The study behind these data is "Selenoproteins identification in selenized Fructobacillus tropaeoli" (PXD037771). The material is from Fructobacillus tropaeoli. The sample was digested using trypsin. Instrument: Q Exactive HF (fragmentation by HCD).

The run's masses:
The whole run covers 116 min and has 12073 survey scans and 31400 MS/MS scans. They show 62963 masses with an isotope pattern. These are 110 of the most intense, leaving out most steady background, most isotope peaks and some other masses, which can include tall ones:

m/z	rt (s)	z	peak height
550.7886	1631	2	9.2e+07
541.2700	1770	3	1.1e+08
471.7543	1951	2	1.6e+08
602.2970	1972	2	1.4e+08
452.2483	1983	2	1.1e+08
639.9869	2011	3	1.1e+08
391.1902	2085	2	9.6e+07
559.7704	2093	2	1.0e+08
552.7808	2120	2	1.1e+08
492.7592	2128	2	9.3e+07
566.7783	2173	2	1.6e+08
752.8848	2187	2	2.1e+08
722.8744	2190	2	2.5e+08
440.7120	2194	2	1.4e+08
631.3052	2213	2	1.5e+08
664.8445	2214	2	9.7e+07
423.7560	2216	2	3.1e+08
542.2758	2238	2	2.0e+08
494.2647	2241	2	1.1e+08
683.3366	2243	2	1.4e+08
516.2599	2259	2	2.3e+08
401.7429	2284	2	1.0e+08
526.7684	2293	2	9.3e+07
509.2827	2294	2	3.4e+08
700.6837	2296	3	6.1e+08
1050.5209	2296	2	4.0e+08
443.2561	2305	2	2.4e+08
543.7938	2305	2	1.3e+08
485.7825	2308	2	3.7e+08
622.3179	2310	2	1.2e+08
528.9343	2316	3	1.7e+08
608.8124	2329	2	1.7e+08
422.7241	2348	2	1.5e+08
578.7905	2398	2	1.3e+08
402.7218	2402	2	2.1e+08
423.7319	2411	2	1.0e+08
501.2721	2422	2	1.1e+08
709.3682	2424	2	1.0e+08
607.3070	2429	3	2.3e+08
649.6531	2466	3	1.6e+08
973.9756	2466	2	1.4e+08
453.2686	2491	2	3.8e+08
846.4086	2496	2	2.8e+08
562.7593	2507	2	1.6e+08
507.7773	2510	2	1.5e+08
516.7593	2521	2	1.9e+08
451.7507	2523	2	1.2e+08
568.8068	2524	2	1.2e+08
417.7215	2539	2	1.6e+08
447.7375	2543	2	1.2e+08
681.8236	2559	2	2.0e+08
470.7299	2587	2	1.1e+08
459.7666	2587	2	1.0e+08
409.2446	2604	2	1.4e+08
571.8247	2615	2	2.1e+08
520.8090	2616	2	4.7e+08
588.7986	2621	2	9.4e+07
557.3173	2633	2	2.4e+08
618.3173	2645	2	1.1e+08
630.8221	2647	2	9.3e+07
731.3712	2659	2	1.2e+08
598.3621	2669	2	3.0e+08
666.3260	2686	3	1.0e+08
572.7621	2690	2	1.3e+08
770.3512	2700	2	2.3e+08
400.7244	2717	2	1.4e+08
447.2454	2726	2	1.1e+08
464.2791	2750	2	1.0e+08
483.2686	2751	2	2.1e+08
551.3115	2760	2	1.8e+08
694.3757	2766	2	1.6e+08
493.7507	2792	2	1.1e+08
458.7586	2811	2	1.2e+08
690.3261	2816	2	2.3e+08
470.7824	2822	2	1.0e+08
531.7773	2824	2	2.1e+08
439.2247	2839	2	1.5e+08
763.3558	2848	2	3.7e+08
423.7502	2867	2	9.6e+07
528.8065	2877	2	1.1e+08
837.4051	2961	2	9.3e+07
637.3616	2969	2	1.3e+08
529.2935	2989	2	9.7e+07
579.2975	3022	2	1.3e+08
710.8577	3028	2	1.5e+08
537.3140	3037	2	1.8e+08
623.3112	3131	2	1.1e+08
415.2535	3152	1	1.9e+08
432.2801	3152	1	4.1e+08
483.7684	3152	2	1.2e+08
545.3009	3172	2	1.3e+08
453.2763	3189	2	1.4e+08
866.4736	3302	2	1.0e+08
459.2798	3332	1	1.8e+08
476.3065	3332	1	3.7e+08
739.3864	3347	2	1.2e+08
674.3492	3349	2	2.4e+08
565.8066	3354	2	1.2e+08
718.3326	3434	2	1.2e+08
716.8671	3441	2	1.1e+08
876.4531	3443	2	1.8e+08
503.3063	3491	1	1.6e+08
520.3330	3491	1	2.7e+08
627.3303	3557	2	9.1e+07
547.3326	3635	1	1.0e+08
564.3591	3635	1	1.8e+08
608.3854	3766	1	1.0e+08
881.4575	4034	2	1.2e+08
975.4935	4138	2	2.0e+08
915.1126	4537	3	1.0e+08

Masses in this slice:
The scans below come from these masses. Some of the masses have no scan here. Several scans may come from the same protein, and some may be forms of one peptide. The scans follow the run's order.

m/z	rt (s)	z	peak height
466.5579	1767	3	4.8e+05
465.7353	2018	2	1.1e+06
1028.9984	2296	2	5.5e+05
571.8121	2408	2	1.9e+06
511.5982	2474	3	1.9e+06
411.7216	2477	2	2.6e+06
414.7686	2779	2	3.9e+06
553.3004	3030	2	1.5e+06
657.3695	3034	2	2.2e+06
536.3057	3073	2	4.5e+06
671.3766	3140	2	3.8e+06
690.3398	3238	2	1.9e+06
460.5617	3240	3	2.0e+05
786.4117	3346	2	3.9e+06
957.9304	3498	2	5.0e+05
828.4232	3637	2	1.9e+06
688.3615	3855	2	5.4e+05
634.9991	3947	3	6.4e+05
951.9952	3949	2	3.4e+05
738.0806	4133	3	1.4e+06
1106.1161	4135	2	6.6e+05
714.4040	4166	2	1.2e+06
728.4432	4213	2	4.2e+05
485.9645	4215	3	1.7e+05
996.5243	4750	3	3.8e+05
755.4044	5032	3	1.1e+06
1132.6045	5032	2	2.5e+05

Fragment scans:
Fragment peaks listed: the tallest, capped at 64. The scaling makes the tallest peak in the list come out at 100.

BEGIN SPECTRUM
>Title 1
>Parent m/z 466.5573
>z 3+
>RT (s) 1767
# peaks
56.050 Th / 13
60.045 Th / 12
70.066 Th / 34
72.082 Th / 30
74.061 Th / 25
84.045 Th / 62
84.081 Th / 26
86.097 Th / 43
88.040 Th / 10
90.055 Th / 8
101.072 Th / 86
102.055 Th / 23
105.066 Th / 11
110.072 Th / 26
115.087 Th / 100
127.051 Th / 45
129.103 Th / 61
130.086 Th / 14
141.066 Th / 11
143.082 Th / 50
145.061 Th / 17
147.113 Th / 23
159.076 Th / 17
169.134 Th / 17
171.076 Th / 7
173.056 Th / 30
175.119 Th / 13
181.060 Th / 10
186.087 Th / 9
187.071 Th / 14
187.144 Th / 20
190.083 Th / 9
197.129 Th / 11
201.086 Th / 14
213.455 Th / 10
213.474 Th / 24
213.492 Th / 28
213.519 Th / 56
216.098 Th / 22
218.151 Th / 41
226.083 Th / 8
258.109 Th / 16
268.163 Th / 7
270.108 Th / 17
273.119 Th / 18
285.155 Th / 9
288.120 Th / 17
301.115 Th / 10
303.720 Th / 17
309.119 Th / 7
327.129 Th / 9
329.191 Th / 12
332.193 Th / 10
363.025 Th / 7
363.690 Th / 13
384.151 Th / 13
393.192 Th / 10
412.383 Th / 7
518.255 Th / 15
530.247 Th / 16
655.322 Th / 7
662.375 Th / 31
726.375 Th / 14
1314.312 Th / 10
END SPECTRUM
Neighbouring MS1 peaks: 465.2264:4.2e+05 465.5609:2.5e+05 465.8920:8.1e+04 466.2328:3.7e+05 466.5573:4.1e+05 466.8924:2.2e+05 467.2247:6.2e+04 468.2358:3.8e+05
Annotated peaks:
  175.119 y1
  393.192 y3
  530.247 y4
  726.375 y6
  363.690 y6++
  173.056 b2
  301.115 b3
  329.191 y3-CH4SO
  662.375 y6-CH4SO
  145.061 a2
  273.119 a3
  60.045 Imm-S
  70.066 Imm-P
  72.082 Imm-V
  84.045 Imm-Q-NH3
  88.040 Imm-D
  101.072 Imm-Q
  110.072 Imm-H
Possible identities:
1) GDQSQGVPVHAM[Oxidation]R: favoured

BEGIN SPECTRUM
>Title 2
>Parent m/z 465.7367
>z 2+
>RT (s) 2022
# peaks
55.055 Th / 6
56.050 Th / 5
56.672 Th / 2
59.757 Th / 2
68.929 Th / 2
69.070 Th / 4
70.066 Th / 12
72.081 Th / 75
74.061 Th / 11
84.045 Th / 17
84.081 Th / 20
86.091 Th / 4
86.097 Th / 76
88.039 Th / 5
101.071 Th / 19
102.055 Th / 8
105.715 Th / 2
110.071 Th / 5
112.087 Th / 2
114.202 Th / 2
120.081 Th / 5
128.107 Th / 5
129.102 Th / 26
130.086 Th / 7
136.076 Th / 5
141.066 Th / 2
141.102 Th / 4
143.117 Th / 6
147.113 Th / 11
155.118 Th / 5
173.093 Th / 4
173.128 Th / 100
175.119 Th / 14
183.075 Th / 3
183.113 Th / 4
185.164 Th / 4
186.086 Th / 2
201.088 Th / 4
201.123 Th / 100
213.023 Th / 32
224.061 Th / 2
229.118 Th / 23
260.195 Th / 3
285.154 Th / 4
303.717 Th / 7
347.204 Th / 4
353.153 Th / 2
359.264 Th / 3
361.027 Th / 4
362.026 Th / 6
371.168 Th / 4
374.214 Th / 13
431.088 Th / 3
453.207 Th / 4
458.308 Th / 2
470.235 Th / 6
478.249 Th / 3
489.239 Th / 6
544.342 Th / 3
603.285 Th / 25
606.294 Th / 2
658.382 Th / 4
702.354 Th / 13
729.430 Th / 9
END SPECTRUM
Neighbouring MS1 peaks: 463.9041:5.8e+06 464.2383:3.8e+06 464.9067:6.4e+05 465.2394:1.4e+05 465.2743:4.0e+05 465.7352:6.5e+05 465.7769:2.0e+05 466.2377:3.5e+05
Annotated peaks:
  175.119 y1
  374.214 y3
  489.239 y4
  603.285 y5
  702.354 y6
  229.118 b2
  88.039 a1
  201.123 a2
  72.081 Imm-V
  84.045 Imm-Q-NH3
  86.097 Imm-L/I
  101.071 Imm-Q
  112.087 Imm-R-NH3
Possible identities:
1) DLVNDQAR: favoured

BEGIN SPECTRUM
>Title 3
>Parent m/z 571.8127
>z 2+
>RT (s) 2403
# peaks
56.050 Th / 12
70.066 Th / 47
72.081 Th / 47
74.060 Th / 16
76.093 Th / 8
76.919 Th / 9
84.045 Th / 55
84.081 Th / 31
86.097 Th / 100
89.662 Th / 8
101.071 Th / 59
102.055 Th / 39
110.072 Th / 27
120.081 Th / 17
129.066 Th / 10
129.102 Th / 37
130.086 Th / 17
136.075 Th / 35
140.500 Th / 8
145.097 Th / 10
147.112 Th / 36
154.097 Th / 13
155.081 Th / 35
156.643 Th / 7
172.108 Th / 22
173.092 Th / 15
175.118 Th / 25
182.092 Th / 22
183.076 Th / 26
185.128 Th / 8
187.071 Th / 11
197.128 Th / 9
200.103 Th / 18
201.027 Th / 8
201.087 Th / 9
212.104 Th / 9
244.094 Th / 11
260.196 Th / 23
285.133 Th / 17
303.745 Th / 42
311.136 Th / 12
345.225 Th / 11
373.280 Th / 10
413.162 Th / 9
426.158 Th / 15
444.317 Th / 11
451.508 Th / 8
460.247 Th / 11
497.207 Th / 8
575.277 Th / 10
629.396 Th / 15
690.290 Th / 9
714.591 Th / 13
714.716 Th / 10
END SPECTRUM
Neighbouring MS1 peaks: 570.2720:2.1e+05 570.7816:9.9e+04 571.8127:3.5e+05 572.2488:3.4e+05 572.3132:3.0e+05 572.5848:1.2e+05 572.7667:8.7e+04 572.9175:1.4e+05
Annotated peaks:
  147.112 y1
  260.196 y2
  373.280 y3
  444.317 y4
  629.396 y6
  200.103 b2
  129.102 y1-H2O
  130.086 y1-NH3
  182.092 b2-H2O
  183.076 b2-NH3
  311.136 b3-NH3
  426.158 b4-NH3
  101.071 a1
  172.108 a2
  244.094 internal-DAG
  84.045 Imm-Q-NH3
  84.081 Imm-K-NH3
  86.097 Imm-L/I
Possible identities:
1) QAQDAGQALLK: secure

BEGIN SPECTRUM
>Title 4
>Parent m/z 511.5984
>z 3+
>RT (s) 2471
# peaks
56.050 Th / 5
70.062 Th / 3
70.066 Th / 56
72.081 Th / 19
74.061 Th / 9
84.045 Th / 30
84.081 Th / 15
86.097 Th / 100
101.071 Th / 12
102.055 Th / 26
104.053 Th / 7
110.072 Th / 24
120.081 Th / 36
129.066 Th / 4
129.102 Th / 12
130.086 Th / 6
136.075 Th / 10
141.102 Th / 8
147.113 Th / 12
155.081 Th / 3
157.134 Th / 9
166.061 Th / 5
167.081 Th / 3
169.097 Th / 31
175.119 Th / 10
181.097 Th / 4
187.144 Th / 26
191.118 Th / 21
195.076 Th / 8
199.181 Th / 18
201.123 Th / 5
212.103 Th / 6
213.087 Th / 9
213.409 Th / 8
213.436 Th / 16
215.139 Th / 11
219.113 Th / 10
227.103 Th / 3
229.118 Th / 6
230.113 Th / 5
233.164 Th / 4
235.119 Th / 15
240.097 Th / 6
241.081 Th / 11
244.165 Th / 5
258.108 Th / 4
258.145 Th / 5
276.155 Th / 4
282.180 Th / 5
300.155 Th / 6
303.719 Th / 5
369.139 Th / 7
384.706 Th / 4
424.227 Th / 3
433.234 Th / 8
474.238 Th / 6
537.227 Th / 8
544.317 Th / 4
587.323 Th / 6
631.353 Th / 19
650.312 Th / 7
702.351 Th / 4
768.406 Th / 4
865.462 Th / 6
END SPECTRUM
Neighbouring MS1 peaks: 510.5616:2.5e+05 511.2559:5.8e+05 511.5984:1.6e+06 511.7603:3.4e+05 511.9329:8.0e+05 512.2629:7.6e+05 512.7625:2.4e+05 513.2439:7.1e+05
Annotated peaks:
  175.119 y1
  544.317 y5
  631.353 y6
  768.406 y7
  384.706 y7++
  865.462 y8
  433.234 y8++
  258.108 b2
  424.227 y8-H2O++
  240.097 b2-H2O
  241.081 b2-NH3
  369.139 b3-H2O
  537.227 b5-H2O
  650.312 b6-H2O
  101.071 a1
  230.113 a2
  282.180 internal-PAI
  70.066 Imm-P
  84.045 Imm-E-H2O
  86.097 Imm-L/I
  102.055 Imm-E
  110.072 Imm-H
Possible identities:
1) QEEPAIPHSNALAR: probable

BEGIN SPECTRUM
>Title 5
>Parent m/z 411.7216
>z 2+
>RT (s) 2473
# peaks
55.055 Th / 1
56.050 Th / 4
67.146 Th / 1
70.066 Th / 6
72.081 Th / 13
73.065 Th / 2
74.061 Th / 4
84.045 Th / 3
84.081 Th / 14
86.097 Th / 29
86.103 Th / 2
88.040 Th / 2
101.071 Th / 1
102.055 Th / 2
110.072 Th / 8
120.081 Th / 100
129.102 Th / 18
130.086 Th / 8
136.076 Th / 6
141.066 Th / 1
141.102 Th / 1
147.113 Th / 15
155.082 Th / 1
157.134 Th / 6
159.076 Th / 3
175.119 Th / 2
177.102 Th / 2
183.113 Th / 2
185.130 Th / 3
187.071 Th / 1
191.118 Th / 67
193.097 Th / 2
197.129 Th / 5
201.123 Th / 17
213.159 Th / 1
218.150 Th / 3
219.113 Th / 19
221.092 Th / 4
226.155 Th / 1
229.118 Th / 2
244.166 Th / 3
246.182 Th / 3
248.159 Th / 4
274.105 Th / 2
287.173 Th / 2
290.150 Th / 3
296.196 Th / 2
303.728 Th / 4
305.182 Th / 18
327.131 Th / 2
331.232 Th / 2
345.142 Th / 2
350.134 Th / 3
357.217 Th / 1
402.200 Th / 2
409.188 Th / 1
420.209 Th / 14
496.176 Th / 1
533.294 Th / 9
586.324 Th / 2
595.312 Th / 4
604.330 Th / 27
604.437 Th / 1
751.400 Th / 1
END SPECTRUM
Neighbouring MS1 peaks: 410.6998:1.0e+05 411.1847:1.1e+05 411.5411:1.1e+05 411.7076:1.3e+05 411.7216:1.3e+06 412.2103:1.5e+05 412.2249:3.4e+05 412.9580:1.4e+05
Annotated peaks:
  147.113 y1
  248.159 y2
  305.182 y3
  420.209 y4
  533.294 y5
  604.330 y6
  751.400 y7
  219.113 b2
  290.150 b3
  129.102 y1-H2O
  130.086 y1-NH3
  287.173 y3-H2O
  402.200 y4-H2O
  586.324 y6-H2O
  191.118 a2
  141.066 internal-GT-H2O
  157.134 internal-AI-CO
  159.076 internal-GT
  185.130 internal-AI
  201.123 internal-ID-CO
  229.118 internal-ID
  274.105 internal-DGT
  74.061 Imm-T
  84.081 Imm-K-NH3
  86.097 Imm-L/I
  88.040 Imm-D
  120.081 Imm-F
Possible identities:
1) AFAIDGTK: secure

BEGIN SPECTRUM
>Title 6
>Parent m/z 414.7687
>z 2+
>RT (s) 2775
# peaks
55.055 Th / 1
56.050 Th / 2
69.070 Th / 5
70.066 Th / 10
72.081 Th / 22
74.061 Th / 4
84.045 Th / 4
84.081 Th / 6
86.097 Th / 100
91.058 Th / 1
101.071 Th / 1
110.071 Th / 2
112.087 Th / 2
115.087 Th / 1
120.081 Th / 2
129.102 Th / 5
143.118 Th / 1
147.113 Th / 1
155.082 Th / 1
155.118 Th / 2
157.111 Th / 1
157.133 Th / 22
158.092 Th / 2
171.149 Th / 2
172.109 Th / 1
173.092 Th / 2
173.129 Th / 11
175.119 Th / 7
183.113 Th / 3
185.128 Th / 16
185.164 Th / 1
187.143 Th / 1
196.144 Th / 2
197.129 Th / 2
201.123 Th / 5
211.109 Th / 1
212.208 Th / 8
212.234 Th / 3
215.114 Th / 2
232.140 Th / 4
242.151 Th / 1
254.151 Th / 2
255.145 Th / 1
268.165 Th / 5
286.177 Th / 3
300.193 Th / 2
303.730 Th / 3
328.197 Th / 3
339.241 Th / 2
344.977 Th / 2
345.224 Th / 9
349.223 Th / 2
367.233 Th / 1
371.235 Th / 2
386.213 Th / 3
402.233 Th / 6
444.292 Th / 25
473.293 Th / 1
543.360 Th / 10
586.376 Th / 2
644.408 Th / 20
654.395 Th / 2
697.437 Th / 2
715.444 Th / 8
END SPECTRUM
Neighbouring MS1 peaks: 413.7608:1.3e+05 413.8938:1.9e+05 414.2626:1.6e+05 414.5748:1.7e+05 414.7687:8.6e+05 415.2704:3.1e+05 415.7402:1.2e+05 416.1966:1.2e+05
Annotated peaks:
  175.119 y1
  232.140 y2
  345.224 y3
  444.292 y4
  543.360 y5
  644.408 y6
  715.444 y7
  185.128 b2
  286.177 b3
  158.092 y1-NH3
  215.114 y2-NH3
  328.197 y3-NH3
  697.437 y7-H2O
  349.223 y7-H2O++
  268.165 b3-H2O
  367.233 b4-H2O
  157.133 a2
  155.082 internal-AT-H2O
  173.092 internal-AT
  173.129 internal-TV-CO
  183.113 internal-TV-H2O
  201.123 internal-TV
  300.193 internal-TVV
  72.081 Imm-V
  74.061 Imm-T
  86.097 Imm-L/I
  112.087 Imm-R-NH3
Possible identities:
1) IATVVLGR: secure

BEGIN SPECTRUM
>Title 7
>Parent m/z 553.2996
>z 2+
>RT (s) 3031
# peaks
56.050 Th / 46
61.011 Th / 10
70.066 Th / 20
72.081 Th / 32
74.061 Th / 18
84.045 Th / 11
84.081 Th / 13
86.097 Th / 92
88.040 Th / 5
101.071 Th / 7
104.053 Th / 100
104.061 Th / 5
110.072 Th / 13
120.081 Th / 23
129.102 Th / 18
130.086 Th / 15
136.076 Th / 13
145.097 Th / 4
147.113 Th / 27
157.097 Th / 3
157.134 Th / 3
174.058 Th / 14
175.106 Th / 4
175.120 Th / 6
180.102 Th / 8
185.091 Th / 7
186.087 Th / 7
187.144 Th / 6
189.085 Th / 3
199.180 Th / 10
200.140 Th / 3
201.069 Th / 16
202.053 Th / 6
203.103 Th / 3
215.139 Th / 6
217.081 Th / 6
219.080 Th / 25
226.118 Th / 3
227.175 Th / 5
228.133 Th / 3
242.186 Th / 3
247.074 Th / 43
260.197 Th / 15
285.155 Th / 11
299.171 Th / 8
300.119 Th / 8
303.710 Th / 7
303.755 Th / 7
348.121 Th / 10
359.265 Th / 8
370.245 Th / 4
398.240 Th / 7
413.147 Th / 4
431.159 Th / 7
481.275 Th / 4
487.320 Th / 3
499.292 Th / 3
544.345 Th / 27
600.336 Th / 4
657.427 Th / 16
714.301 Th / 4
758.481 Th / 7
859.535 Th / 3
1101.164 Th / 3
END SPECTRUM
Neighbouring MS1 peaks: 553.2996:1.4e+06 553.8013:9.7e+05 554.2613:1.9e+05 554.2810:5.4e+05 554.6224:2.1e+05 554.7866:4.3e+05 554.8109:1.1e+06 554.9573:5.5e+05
Annotated peaks:
  147.113 y1
  260.197 y2
  359.265 y3
  487.320 y4
  544.345 y5
  657.427 y6
  758.481 y7
  247.074 b2
  348.121 b3
  129.102 y1-H2O
  130.086 y1-NH3
  242.186 y2-H2O
  431.159 b4-H2O
  219.080 a2
  175.106 internal-TT-CO
  185.091 internal-TT-H2O
  186.087 internal-GQ
  187.144 internal-TL-CO
  189.085 internal-DT-CO
  200.140 internal-QV-CO
  203.103 internal-TT
  215.139 internal-TL
  217.081 internal-DT
  228.133 internal-QV
  285.155 internal-GQV
  299.171 internal-LGQ
  398.240 internal-LGQV
  72.081 Imm-V
  74.061 Imm-T
  84.045 Imm-Q-NH3
  84.081 Imm-K-NH3
  86.097 Imm-L/I
  88.040 Imm-D
  101.071 Imm-Q
  104.053 Imm-M
Possible identities:
1) MDTTLGQVIK: secure

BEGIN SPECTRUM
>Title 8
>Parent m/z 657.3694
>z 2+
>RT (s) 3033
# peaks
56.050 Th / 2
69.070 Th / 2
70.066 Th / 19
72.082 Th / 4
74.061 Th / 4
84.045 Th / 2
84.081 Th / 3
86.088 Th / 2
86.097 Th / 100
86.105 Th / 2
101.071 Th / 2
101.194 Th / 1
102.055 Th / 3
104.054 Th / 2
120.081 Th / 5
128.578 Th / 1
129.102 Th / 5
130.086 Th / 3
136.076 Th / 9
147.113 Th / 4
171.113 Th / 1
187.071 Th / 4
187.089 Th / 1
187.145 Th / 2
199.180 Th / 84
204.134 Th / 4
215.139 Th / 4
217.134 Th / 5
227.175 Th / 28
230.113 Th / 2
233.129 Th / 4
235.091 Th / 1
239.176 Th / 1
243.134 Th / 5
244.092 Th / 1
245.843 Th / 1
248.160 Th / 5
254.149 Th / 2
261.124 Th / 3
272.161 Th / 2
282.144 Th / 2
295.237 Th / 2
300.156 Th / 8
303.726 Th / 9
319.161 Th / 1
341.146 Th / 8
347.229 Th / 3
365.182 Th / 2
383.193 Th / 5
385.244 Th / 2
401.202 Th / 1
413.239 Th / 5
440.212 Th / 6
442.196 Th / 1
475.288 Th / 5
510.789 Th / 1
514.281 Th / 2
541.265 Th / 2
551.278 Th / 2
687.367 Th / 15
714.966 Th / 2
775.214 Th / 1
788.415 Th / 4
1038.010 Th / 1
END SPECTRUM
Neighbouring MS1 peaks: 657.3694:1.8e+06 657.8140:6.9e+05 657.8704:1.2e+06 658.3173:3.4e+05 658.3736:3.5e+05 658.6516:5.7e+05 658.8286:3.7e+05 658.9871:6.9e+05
Annotated peaks:
  147.113 y1
  248.160 y2
  347.229 y3
  475.288 y4
  687.367 y6
  788.415 y7
  227.175 b2
  413.239 b4
  129.102 y1-H2O
  130.086 y1-NH3
  199.180 a2
  385.244 a4
  171.113 internal-GL
  187.071 internal-EG
  187.145 internal-LT-CO
  215.139 internal-LT
  243.134 internal-IE
  244.092 internal-DQ
  254.149 internal-GLT-H2O
  272.161 internal-GLT
  282.144 internal-IEG-H2O
  300.156 internal-IEG
  341.146 internal-PDQ
  401.202 internal-EGLT
  440.212 internal-PDQV
  442.196 internal-TPDQ
  541.265 internal-PDQVT
  70.066 Imm-P
  72.082 Imm-V
  74.061 Imm-T
  84.045 Imm-E-H2O
  84.081 Imm-K-NH3
  86.097 Imm-L/I
  101.071 Imm-Q
  102.055 Imm-E
Possible identities:
1) LIEGLTPDQVTK: secure

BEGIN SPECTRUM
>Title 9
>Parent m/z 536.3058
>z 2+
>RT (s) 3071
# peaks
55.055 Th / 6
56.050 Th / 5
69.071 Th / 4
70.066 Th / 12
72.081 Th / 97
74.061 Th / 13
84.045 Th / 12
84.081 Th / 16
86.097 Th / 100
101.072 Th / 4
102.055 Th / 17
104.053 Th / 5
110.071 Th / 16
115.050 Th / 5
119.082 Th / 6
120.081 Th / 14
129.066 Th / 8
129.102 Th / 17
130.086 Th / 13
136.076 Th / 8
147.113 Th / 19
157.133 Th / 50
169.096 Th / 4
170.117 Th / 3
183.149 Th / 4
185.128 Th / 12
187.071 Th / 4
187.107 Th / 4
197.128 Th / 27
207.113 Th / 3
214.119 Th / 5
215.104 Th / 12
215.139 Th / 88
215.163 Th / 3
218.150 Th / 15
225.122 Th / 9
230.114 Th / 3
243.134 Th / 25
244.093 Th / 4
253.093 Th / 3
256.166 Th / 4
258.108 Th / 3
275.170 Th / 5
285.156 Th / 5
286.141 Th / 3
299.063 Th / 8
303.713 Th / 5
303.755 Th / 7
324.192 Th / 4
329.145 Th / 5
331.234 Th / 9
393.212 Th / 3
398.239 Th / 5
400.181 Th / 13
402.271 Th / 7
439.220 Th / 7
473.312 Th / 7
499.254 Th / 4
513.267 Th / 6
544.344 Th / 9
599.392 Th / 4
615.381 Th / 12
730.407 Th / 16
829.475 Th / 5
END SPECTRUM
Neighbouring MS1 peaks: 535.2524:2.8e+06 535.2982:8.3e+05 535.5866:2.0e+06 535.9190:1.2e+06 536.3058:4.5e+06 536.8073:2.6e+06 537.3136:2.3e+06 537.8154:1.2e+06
Annotated peaks:
  147.113 y1
  218.150 y2
  331.234 y3
  402.271 y4
  473.312 y5
  544.344 y6
  615.381 y7
  730.407 y8
  829.475 y9
  243.134 b2
  129.102 y1-H2O
  130.086 y1-NH3
  225.122 b2-H2O
  324.192 b3-H2O
  439.220 b4-H2O
  102.055 a1
  215.139 a2
  157.133 internal-AL-CO
  185.128 internal-AL
  187.071 internal-DA
  187.107 internal-VD-CO
  214.119 internal-AAA
  215.104 internal-VD
  256.166 internal-AAL
  258.108 internal-DAA
  285.156 internal-AAAA
  286.141 internal-VDA
  329.145 internal-DAAA
  72.081 Imm-V
  84.045 Imm-E-H2O
  84.081 Imm-K-NH3
  86.097 Imm-L/I
Possible identities:
1) EIVDAAAALAK: secure

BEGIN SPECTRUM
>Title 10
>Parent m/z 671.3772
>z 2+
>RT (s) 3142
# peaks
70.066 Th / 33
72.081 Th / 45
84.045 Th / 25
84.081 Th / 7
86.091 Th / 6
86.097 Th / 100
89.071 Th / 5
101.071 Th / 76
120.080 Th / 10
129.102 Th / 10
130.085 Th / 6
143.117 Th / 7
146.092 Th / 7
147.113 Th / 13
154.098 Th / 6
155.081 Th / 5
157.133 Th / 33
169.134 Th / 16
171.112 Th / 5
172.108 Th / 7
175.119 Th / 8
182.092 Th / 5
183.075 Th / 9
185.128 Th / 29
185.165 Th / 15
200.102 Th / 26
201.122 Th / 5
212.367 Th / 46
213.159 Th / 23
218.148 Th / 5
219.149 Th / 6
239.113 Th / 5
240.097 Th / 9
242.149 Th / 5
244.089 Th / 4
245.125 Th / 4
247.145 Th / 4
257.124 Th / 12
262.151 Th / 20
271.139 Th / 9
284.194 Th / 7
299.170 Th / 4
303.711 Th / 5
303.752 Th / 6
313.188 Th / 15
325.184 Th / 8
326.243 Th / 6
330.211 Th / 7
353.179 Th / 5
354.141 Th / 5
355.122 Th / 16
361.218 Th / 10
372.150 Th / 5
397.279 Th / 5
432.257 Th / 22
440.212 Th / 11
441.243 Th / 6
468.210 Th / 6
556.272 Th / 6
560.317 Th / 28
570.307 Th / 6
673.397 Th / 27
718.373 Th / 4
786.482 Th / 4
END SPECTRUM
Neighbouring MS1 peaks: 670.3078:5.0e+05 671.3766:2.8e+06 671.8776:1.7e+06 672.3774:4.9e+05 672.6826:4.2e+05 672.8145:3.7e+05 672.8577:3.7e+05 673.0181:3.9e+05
Annotated peaks:
  175.119 y1
  262.151 y2
  361.218 y3
  432.257 y4
  560.317 y5
  673.397 y6
  786.482 y7
  185.128 b2
  313.188 b3
  441.243 b4
  556.272 b5
  245.125 y2-NH3
  570.307 y10-H2O++
  157.133 a2
  143.117 internal-AV-CO
  171.112 internal-AV
  172.108 internal-AQ-CO
  200.102 internal-AQ
  242.149 internal-IQ
  257.124 internal-QQ
  299.170 internal-QAV
  372.150 internal-QQD
  72.081 Imm-V
  84.045 Imm-Q-NH3
  86.097 Imm-L/I
  101.071 Imm-Q
Possible identities:
1) LAQQDIIQAVSR: secure

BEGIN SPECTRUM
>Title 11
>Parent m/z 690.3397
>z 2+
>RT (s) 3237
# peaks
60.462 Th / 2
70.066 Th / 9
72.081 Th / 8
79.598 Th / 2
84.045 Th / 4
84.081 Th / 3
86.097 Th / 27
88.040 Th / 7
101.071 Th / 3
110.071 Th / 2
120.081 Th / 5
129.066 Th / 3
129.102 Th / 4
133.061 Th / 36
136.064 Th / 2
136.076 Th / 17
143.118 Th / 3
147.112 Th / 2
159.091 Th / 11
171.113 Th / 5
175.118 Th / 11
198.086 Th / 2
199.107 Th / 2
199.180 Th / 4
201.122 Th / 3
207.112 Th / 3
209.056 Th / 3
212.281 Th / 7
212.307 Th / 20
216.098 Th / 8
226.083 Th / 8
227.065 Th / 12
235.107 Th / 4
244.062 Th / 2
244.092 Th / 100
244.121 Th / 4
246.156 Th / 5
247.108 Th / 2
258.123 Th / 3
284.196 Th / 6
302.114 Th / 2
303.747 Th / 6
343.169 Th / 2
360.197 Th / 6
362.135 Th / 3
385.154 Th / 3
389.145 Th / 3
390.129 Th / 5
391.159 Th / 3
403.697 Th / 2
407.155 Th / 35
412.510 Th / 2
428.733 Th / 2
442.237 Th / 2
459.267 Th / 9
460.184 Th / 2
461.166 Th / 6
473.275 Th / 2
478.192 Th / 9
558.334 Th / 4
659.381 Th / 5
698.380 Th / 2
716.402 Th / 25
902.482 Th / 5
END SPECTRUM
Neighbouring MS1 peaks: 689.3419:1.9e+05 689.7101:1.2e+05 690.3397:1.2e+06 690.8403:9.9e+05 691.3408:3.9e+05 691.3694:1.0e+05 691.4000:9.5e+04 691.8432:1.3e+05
Annotated peaks:
  175.118 y1
  246.156 y2
  360.197 y3
  459.267 y4
  558.334 y5
  659.381 y6
  716.402 y7
  902.482 y8
  244.092 b2
  407.155 b3
  478.192 b4
  343.169 y3-NH3
  442.237 y4-NH3
  226.083 b2-H2O
  227.065 b2-NH3
  389.145 b3-H2O
  390.129 b3-NH3
  460.184 b4-H2O
  461.166 b4-NH3
  88.040 a1
  216.098 a2
  201.122 internal-TV
  207.112 internal-YA-CO
  235.107 internal-YA
  258.123 internal-AW
  72.081 Imm-V
  84.045 Imm-Q-NH3
  101.071 Imm-Q
  136.076 Imm-Y
  159.091 Imm-W
Possible identities:
1) DQYAWGTVVNAR: secure

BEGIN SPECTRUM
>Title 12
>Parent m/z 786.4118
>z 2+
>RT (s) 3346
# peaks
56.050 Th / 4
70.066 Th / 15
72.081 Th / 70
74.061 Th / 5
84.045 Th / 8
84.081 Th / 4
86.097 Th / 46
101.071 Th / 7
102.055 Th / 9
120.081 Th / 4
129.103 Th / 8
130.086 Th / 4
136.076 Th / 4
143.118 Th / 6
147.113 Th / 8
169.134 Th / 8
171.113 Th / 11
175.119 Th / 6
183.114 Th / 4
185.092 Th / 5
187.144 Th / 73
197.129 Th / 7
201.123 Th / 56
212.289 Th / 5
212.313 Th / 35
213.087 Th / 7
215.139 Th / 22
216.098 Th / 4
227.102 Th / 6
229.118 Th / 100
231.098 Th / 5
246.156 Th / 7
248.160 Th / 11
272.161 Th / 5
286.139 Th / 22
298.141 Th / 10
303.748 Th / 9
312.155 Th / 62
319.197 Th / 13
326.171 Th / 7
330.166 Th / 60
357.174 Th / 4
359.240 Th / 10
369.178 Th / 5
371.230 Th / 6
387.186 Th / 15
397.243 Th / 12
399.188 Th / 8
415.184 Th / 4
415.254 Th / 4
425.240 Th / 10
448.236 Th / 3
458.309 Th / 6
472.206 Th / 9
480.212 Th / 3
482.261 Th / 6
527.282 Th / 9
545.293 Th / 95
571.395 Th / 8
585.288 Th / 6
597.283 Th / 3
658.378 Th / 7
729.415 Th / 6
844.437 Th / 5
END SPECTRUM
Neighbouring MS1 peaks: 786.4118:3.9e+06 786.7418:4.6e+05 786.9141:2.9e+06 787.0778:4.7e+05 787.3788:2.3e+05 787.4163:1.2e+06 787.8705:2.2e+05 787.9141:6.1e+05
Annotated peaks:
  147.113 y1
  248.160 y2
  319.197 y3
  448.236 y4
  545.293 y5
  658.378 y6
  729.415 y7
  844.437 y8
  229.118 b2
  330.166 b3
  129.103 y1-H2O
  130.086 y1-NH3
  527.282 y5-H2O
  312.155 b3-H2O
  425.240 b4-H2O
  482.261 b5-H2O
  597.283 b6-H2O
  201.123 a2
  143.118 internal-IG-CO
  171.113 internal-IG
  187.144 internal-TI-CO
  197.129 internal-TI-H2O
  213.087 internal-ET-H2O
  215.139 internal-TI
  227.102 internal-PE
  231.098 internal-ET
  272.161 internal-TIG
  286.139 internal-IGD
  298.141 internal-PEA
  387.186 internal-TIGD
  399.188 internal-PEAT
  415.184 internal-DIDA
  70.066 Imm-P
  72.081 Imm-V
  74.061 Imm-T
  84.045 Imm-E-H2O
  84.081 Imm-K-NH3
  86.097 Imm-L/I
  102.055 Imm-E
Possible identities:
1) VETIGDIDALPEATK: secure

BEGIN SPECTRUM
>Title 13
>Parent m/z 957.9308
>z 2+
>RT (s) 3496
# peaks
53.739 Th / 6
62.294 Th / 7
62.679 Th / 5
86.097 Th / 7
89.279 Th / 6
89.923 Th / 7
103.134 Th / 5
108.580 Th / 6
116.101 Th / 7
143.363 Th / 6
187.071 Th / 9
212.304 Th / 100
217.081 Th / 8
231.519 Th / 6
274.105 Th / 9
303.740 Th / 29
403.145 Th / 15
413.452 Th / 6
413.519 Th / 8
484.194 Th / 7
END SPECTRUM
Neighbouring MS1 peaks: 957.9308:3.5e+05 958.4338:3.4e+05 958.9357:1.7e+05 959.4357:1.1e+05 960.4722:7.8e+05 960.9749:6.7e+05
Annotated peaks: none made
Possible identities: none found

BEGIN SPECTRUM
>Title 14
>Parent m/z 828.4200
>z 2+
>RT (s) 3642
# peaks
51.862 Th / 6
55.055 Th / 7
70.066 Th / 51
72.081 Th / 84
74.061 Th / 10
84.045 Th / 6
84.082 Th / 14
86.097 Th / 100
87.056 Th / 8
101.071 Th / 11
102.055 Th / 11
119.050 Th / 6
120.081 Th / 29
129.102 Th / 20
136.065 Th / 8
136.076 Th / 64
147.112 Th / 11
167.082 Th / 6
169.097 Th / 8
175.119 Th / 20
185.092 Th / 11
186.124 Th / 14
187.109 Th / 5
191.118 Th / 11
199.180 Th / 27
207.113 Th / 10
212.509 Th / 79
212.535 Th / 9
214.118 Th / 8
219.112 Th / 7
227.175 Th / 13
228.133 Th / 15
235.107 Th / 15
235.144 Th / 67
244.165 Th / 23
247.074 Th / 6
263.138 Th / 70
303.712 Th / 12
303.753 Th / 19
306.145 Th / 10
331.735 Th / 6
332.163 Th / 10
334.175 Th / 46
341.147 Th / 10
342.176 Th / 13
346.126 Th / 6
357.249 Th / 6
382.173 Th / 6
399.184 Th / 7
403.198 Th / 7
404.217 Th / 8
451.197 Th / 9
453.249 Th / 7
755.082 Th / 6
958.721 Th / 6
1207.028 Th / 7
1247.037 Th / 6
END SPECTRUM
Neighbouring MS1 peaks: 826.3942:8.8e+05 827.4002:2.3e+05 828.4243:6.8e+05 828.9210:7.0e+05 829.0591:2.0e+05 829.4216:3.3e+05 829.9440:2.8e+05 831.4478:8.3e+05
Annotated peaks:
  147.112 y1
  244.165 y2
  357.249 y3
  263.138 b2
  334.175 b3
  129.102 y1-H2O
  235.144 a2
  167.082 internal-SP-H2O
  169.097 internal-PA
  185.092 internal-SP
  191.118 internal-AF-CO
  207.113 internal-YA-CO
  219.112 internal-AF
  235.107 internal-YA
  306.145 internal-AFS
  341.147 internal-PAGD
  382.173 internal-YAF
  403.198 internal-AFSP
  70.066 Imm-P
  72.081 Imm-V
  84.045 Imm-E-H2O
  84.082 Imm-K-NH3
  86.097 Imm-L/I
  102.055 Imm-E
  120.081 Imm-F
  136.076 Imm-Y
Possible identities:
1) VYAFSPAGDVYELPK: uncertain

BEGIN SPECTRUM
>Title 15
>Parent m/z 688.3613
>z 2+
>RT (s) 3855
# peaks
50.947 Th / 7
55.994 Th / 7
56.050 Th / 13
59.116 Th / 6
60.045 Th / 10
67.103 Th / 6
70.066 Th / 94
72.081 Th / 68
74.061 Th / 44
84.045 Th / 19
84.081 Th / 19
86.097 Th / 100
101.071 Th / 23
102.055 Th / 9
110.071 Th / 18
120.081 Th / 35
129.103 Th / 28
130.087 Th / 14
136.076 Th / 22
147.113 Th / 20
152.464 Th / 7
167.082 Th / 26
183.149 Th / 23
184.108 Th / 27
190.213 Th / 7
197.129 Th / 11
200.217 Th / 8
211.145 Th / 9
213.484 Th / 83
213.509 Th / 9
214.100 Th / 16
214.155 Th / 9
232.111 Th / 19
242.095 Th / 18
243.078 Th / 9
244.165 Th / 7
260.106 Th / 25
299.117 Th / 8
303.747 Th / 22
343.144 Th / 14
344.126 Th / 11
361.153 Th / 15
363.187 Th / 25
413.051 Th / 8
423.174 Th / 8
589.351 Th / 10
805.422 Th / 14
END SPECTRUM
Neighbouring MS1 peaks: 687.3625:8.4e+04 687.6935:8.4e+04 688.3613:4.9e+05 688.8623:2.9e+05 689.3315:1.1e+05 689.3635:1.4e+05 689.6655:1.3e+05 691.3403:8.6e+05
Annotated peaks:
  147.113 y1
  363.187 y3
  589.351 y5
  805.422 y7
  260.106 b2
  361.153 b3
  129.103 y1-H2O
  130.087 y1-NH3
  242.095 b2-H2O
  243.078 b2-NH3
  343.144 b3-H2O
  344.126 b3-NH3
  101.071 a1
  232.111 a2
  183.149 internal-PL-CO
  211.145 internal-PL
  60.045 Imm-S
  70.066 Imm-P
  74.061 Imm-T
  84.045 Imm-E-H2O
  84.081 Imm-K-NH3
  86.097 Imm-L/I
  102.055 Imm-E
Possible identities:
1) QMTPLSELLSEK: secure

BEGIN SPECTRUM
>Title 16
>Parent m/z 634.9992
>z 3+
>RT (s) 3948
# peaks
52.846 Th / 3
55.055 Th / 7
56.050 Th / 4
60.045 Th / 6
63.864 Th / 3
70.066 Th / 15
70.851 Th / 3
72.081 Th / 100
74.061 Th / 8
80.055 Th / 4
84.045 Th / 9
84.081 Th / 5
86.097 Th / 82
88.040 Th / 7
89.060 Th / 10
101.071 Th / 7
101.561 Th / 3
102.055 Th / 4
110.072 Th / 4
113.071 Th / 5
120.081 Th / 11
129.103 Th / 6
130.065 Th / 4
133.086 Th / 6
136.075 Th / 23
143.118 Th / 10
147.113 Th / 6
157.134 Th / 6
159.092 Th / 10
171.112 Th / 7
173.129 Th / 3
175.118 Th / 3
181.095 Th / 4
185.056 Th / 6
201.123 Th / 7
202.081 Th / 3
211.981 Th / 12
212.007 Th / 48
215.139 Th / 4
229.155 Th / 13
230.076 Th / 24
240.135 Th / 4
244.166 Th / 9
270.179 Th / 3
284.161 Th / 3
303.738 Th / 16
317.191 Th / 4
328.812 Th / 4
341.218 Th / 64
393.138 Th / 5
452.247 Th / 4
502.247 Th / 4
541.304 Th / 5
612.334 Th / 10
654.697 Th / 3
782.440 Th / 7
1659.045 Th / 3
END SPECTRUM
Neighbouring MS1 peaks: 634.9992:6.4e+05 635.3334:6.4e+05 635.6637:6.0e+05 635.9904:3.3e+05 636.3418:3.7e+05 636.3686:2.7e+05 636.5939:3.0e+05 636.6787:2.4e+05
Annotated peaks:
  147.113 y1
  74.061 y1++
  244.166 y2
  341.218 y3
  171.112 y3++
  541.304 y5
  612.334 y6
  782.440 y8
  230.076 b2
  393.138 b3
  129.103 y1-H2O
  452.247 y4-H2O
  88.040 a1
  202.081 a2
  173.129 internal-SL-CO
  201.123 internal-SL
  270.179 internal-VAV
  60.045 Imm-S
  70.066 Imm-P
  72.081 Imm-V
  84.045 Imm-E-H2O
  84.081 Imm-K-NH3
  86.097 Imm-L/I
  102.055 Imm-E
  136.075 Imm-Y
Possible identities:
1) DNYTSLASVAVGIAAEPPK: probable

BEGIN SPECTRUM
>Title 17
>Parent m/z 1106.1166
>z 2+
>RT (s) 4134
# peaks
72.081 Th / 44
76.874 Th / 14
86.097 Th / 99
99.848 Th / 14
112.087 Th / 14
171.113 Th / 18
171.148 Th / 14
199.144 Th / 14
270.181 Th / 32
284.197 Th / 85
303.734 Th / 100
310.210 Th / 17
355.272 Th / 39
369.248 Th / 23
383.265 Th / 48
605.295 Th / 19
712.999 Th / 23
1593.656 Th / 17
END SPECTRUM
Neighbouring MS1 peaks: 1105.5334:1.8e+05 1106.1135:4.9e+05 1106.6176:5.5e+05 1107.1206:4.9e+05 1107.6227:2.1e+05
Annotated peaks:
  605.295 y5
  171.113 b2
  284.197 b3
  383.265 b4
  355.272 a4
  171.148 internal-VV-CO
  199.144 internal-VV
  270.181 internal-GLV
  310.210 internal-PVL
  369.248 internal-GLVV
  72.081 Imm-V
  86.097 Imm-L/I
Possible identities:
1) LGLVVNDASLTLTPVLTENNK: uncertain

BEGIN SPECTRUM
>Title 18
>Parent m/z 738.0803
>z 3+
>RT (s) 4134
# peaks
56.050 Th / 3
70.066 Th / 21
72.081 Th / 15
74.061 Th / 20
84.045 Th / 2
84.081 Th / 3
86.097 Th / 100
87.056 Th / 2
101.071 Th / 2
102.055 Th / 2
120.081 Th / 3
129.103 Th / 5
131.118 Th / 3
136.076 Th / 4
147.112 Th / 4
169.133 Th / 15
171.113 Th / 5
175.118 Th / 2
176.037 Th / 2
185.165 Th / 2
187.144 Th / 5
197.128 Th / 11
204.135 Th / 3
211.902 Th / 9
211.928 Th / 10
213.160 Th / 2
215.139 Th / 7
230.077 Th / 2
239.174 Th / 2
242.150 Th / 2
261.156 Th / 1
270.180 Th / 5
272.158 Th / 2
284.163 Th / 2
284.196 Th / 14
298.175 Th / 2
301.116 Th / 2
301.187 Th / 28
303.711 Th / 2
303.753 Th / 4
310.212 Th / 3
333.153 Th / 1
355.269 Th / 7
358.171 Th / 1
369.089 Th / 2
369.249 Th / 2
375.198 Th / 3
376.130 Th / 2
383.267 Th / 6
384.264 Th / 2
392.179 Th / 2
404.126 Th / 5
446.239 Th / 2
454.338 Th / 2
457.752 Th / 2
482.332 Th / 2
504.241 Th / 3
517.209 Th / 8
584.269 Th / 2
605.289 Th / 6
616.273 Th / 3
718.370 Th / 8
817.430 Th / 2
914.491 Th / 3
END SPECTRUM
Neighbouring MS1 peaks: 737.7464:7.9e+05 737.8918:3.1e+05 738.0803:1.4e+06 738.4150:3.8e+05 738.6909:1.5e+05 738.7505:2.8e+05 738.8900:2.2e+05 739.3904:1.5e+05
Annotated peaks:
  147.112 y1
  74.061 y1++
  261.156 y2
  375.198 y3
  504.241 y4
  605.289 y5
  718.370 y6
  817.430 y7
  914.491 y8
  457.752 y8++
  171.113 b2
  284.196 b3
  383.267 b4
  482.332 b5
  129.103 y1-H2O
  358.171 y3-NH3
  355.269 a4
  454.338 a5
  169.133 internal-PV-CO
  185.165 internal-LV-CO
  187.144 internal-LT-CO
  197.128 internal-PV
  213.160 internal-LV
  215.139 internal-LT
  230.077 internal-ND
  270.180 internal-GLV
  272.158 internal-ASL
  298.175 internal-TPV
  301.116 internal-NDA
  310.212 internal-PVL
  369.249 internal-GLVV
  70.066 Imm-P
  72.081 Imm-V
  84.045 Imm-E-H2O
  84.081 Imm-K-NH3
  86.097 Imm-L/I
  87.056 Imm-N
  102.055 Imm-E
Possible identities:
1) LGLVVNDASLTLTPVLTENNK selected as M+1: secure

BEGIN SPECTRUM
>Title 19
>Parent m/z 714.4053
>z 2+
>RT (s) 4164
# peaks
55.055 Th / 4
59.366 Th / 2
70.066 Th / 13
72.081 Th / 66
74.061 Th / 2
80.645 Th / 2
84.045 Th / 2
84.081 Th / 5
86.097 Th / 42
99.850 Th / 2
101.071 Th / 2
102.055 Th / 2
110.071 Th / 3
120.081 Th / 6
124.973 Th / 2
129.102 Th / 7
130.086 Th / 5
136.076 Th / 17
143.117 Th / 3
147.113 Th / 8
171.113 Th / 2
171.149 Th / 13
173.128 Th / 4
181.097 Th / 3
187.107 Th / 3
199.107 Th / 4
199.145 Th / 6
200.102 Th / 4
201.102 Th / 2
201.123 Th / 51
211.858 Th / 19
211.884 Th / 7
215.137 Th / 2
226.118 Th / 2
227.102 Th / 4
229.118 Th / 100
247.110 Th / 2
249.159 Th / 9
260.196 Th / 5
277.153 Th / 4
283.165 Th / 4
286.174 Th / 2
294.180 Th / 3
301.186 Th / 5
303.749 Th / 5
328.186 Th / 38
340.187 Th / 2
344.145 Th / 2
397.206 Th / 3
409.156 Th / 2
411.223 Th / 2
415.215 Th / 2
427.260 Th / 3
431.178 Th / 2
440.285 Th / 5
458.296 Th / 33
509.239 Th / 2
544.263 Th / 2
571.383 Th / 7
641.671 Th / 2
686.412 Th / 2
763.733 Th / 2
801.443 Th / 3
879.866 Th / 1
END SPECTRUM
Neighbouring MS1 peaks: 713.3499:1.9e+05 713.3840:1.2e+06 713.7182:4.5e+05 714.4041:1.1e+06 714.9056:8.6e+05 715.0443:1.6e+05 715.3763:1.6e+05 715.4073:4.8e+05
Annotated peaks:
  147.113 y1
  260.196 y2
  458.296 y4
  571.383 y5
  686.412 y6
  801.443 y7
  229.118 b2
  328.186 b3
  427.260 b4
  129.102 y1-H2O
  130.086 y1-NH3
  440.285 y4-H2O
  201.123 a2
  171.113 internal-PT-CO
  171.149 internal-VV-CO
  181.097 internal-PT-H2O
  187.107 internal-VS
  199.107 internal-PT
  199.145 internal-VV
  215.137 internal-TI
  286.174 internal-VVS
  344.145 internal-LDD
  415.215 internal-VSLD
  431.178 internal-SLDD
  70.066 Imm-P
  72.081 Imm-V
  74.061 Imm-T
  84.081 Imm-K-NH3
  86.097 Imm-L/I
Possible identities:
1) DLVVSLDDLPTIK: secure

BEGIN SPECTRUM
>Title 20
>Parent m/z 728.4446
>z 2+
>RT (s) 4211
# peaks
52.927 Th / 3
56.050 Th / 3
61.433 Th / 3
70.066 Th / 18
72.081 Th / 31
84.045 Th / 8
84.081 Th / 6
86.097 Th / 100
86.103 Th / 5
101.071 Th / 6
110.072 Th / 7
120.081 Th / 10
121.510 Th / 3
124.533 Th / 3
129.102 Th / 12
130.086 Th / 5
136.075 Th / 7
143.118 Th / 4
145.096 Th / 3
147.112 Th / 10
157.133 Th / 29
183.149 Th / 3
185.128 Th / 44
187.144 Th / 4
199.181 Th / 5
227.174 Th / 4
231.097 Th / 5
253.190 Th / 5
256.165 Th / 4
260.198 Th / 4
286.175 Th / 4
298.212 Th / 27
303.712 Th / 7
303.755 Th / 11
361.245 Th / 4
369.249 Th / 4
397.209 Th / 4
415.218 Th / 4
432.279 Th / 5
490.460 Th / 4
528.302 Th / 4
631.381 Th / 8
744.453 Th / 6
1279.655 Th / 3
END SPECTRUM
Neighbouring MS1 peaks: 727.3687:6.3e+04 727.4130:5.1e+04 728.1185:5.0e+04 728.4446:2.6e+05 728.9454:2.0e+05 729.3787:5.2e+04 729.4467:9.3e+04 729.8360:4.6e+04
Annotated peaks:
  147.112 y1
  260.198 y2
  361.245 y3
  432.279 y4
  631.381 y6
  744.453 y7
  185.128 b2
  298.212 b3
  369.249 b4
  129.102 y1-H2O
  130.086 y1-NH3
  157.133 a2
  199.181 internal-LL-CO
  227.174 internal-LL
  231.097 internal-TE
  286.175 internal-LAT
  415.218 internal-LATE
  84.045 Imm-E-H2O
  84.081 Imm-K-NH3
  86.097 Imm-L/I
  101.071 Imm-Q
Possible identities:
1) ALLATEILAQATLK: secure

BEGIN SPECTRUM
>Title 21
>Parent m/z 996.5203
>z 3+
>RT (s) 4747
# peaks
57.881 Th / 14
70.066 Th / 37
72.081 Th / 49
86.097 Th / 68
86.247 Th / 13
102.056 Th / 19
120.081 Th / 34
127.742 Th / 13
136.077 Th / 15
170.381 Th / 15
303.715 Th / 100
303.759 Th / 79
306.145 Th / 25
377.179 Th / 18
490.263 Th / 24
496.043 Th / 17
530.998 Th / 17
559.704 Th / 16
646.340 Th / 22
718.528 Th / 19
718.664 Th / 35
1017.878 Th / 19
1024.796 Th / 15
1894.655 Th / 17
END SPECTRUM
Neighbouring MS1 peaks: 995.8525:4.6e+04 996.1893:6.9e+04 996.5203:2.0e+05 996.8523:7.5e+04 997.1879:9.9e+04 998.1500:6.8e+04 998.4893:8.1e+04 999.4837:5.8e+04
Annotated peaks: none made
Possible identities: unknown

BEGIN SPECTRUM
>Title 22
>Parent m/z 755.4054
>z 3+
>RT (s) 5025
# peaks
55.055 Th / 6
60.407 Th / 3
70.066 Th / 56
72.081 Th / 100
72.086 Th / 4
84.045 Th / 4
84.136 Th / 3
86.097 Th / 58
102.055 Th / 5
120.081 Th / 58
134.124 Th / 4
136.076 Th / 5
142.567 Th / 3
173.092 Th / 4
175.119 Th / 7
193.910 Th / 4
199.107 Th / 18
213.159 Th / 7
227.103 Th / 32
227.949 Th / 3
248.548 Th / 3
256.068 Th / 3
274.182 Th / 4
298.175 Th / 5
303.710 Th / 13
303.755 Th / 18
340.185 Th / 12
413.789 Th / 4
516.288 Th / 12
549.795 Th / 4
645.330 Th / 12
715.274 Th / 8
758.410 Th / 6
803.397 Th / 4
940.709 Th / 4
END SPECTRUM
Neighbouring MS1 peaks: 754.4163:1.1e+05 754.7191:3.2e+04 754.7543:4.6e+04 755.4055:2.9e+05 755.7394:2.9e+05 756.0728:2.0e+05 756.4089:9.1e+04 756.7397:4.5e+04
Annotated peaks:
  175.119 y1
  516.288 y4
  645.330 y5
  758.410 y6
  199.107 internal-PE-CO
  227.103 internal-PE
  298.175 internal-PVT
  340.185 internal-PEL
  70.066 Imm-P
  72.081 Imm-V
  84.045 Imm-E-H2O
  86.097 Imm-L/I
  102.055 Imm-E
  120.081 Imm-F
Possible identities:
1) LPVTFFDTFVPELIEQNVR: probable

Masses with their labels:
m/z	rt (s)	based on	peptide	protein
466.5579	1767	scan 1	GDQSQGVPVHAM[Oxidation]R (uncertain)	4-hydroxy-tetrahydrodipicolinate reductase (A0A3F3H0M2), if the peptide is right
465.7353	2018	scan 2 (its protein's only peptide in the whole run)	DLVNDQAR (uncertain)	tRNA A22 N1-methylase (TrmK) (A0ABM9MSW4), if the peptide is right (rests on one peptide)
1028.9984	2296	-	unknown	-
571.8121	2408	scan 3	QAQDAGQALLK	gpmA
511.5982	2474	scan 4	QEEPAIPHSNALAR	4-hydroxy-tetrahydrodipicolinate reductase (A0A3F3H0M2)
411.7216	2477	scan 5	AFAIDGTK	hslO
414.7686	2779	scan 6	IATVVLGR	hslO
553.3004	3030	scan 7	MDTTLGQVIK	Contains S1 domains (A0ABN9YLV5)
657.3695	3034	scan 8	LIEGLTPDQVTK	gpmA
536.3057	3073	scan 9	EIVDAAAALAK	Isoprenyl transferase (A0ABM9MRW0)
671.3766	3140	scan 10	LAQQDIIQAVSR	Contains S1 domains (A0ABN9YLV5)
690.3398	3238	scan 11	DQYAWGTVVNAR	Contains S1 domains (A0ABN9YLV5)
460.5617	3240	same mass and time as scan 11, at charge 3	DQYAWGTVVNAR	Contains S1 domains (A0ABN9YLV5)
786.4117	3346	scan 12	VETIGDIDALPEATK	Isoprenyl transferase (A0ABM9MRW0)
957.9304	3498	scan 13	unknown	-
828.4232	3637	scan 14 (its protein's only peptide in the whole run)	VYAFSPAGDVYELPK (uncertain)	GTP diphosphokinase (A0ABM9MMD2), if the peptide is right (rests on one peptide)
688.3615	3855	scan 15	QMTPLSELLSEK	hslO
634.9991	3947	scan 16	DNYTSLASVAVGIAAEPPK	hslO
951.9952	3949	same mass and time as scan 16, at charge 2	DNYTSLASVAVGIAAEPPK	hslO
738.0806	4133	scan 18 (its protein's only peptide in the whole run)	LGLVVNDASLTLTPVLTENNK selected as M+1	DUF998 domain-containing protein (A0A3F3HGG0) (rests on one peptide)
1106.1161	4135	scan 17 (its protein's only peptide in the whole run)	LGLVVNDASLTLTPVLTENNK (uncertain)	DUF998 domain-containing protein (A0A3F3HGG0), if the peptide is right (rests on one peptide)
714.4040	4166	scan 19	DLVVSLDDLPTIK	Contains S1 domains (A0ABN9YLV5)
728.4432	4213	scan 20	ALLATEILAQATLK	hslO
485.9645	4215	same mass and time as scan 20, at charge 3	ALLATEILAQATLK	hslO
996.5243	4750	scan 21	unknown	-
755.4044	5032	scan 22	LPVTFFDTFVPELIEQNVR	Isoprenyl transferase (A0ABM9MRW0)
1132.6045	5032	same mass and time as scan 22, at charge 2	LPVTFFDTFVPELIEQNVR	Isoprenyl transferase (A0ABM9MRW0)

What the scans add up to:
- Scans 3 and 8: 2 peptides of 2,3-bisphosphoglycerate-dependent phosphoglycerate mutase (gpmA, A0A3F3H1I0). These scans cover residues 35-45 and 199-210 of its 240 residues.
- Scans 5, 6, 15, 16 and 20: 5 peptides of 33 kDa chaperonin (hslO, A0ABN9YQT4). These scans cover residues 17-24, 38-59, 199-210 and 224-242 of its 316 residues.
- Scans 7, 10, 11 and 19: 4 peptides of Contains S1 domains (R53137_KAKDMLNK_00094, A0ABN9YLV5). These scans cover residues 1-10, 71-82, 97-109 and 135-146 of its 294 residues.
- Scans 9, 12 and 22: 3 peptides of Isoprenyl transferase (R53137_KAKDMLNK_00556, A0ABM9MRW0). These scans cover residues 98-131 and 160-170 of its 261 residues.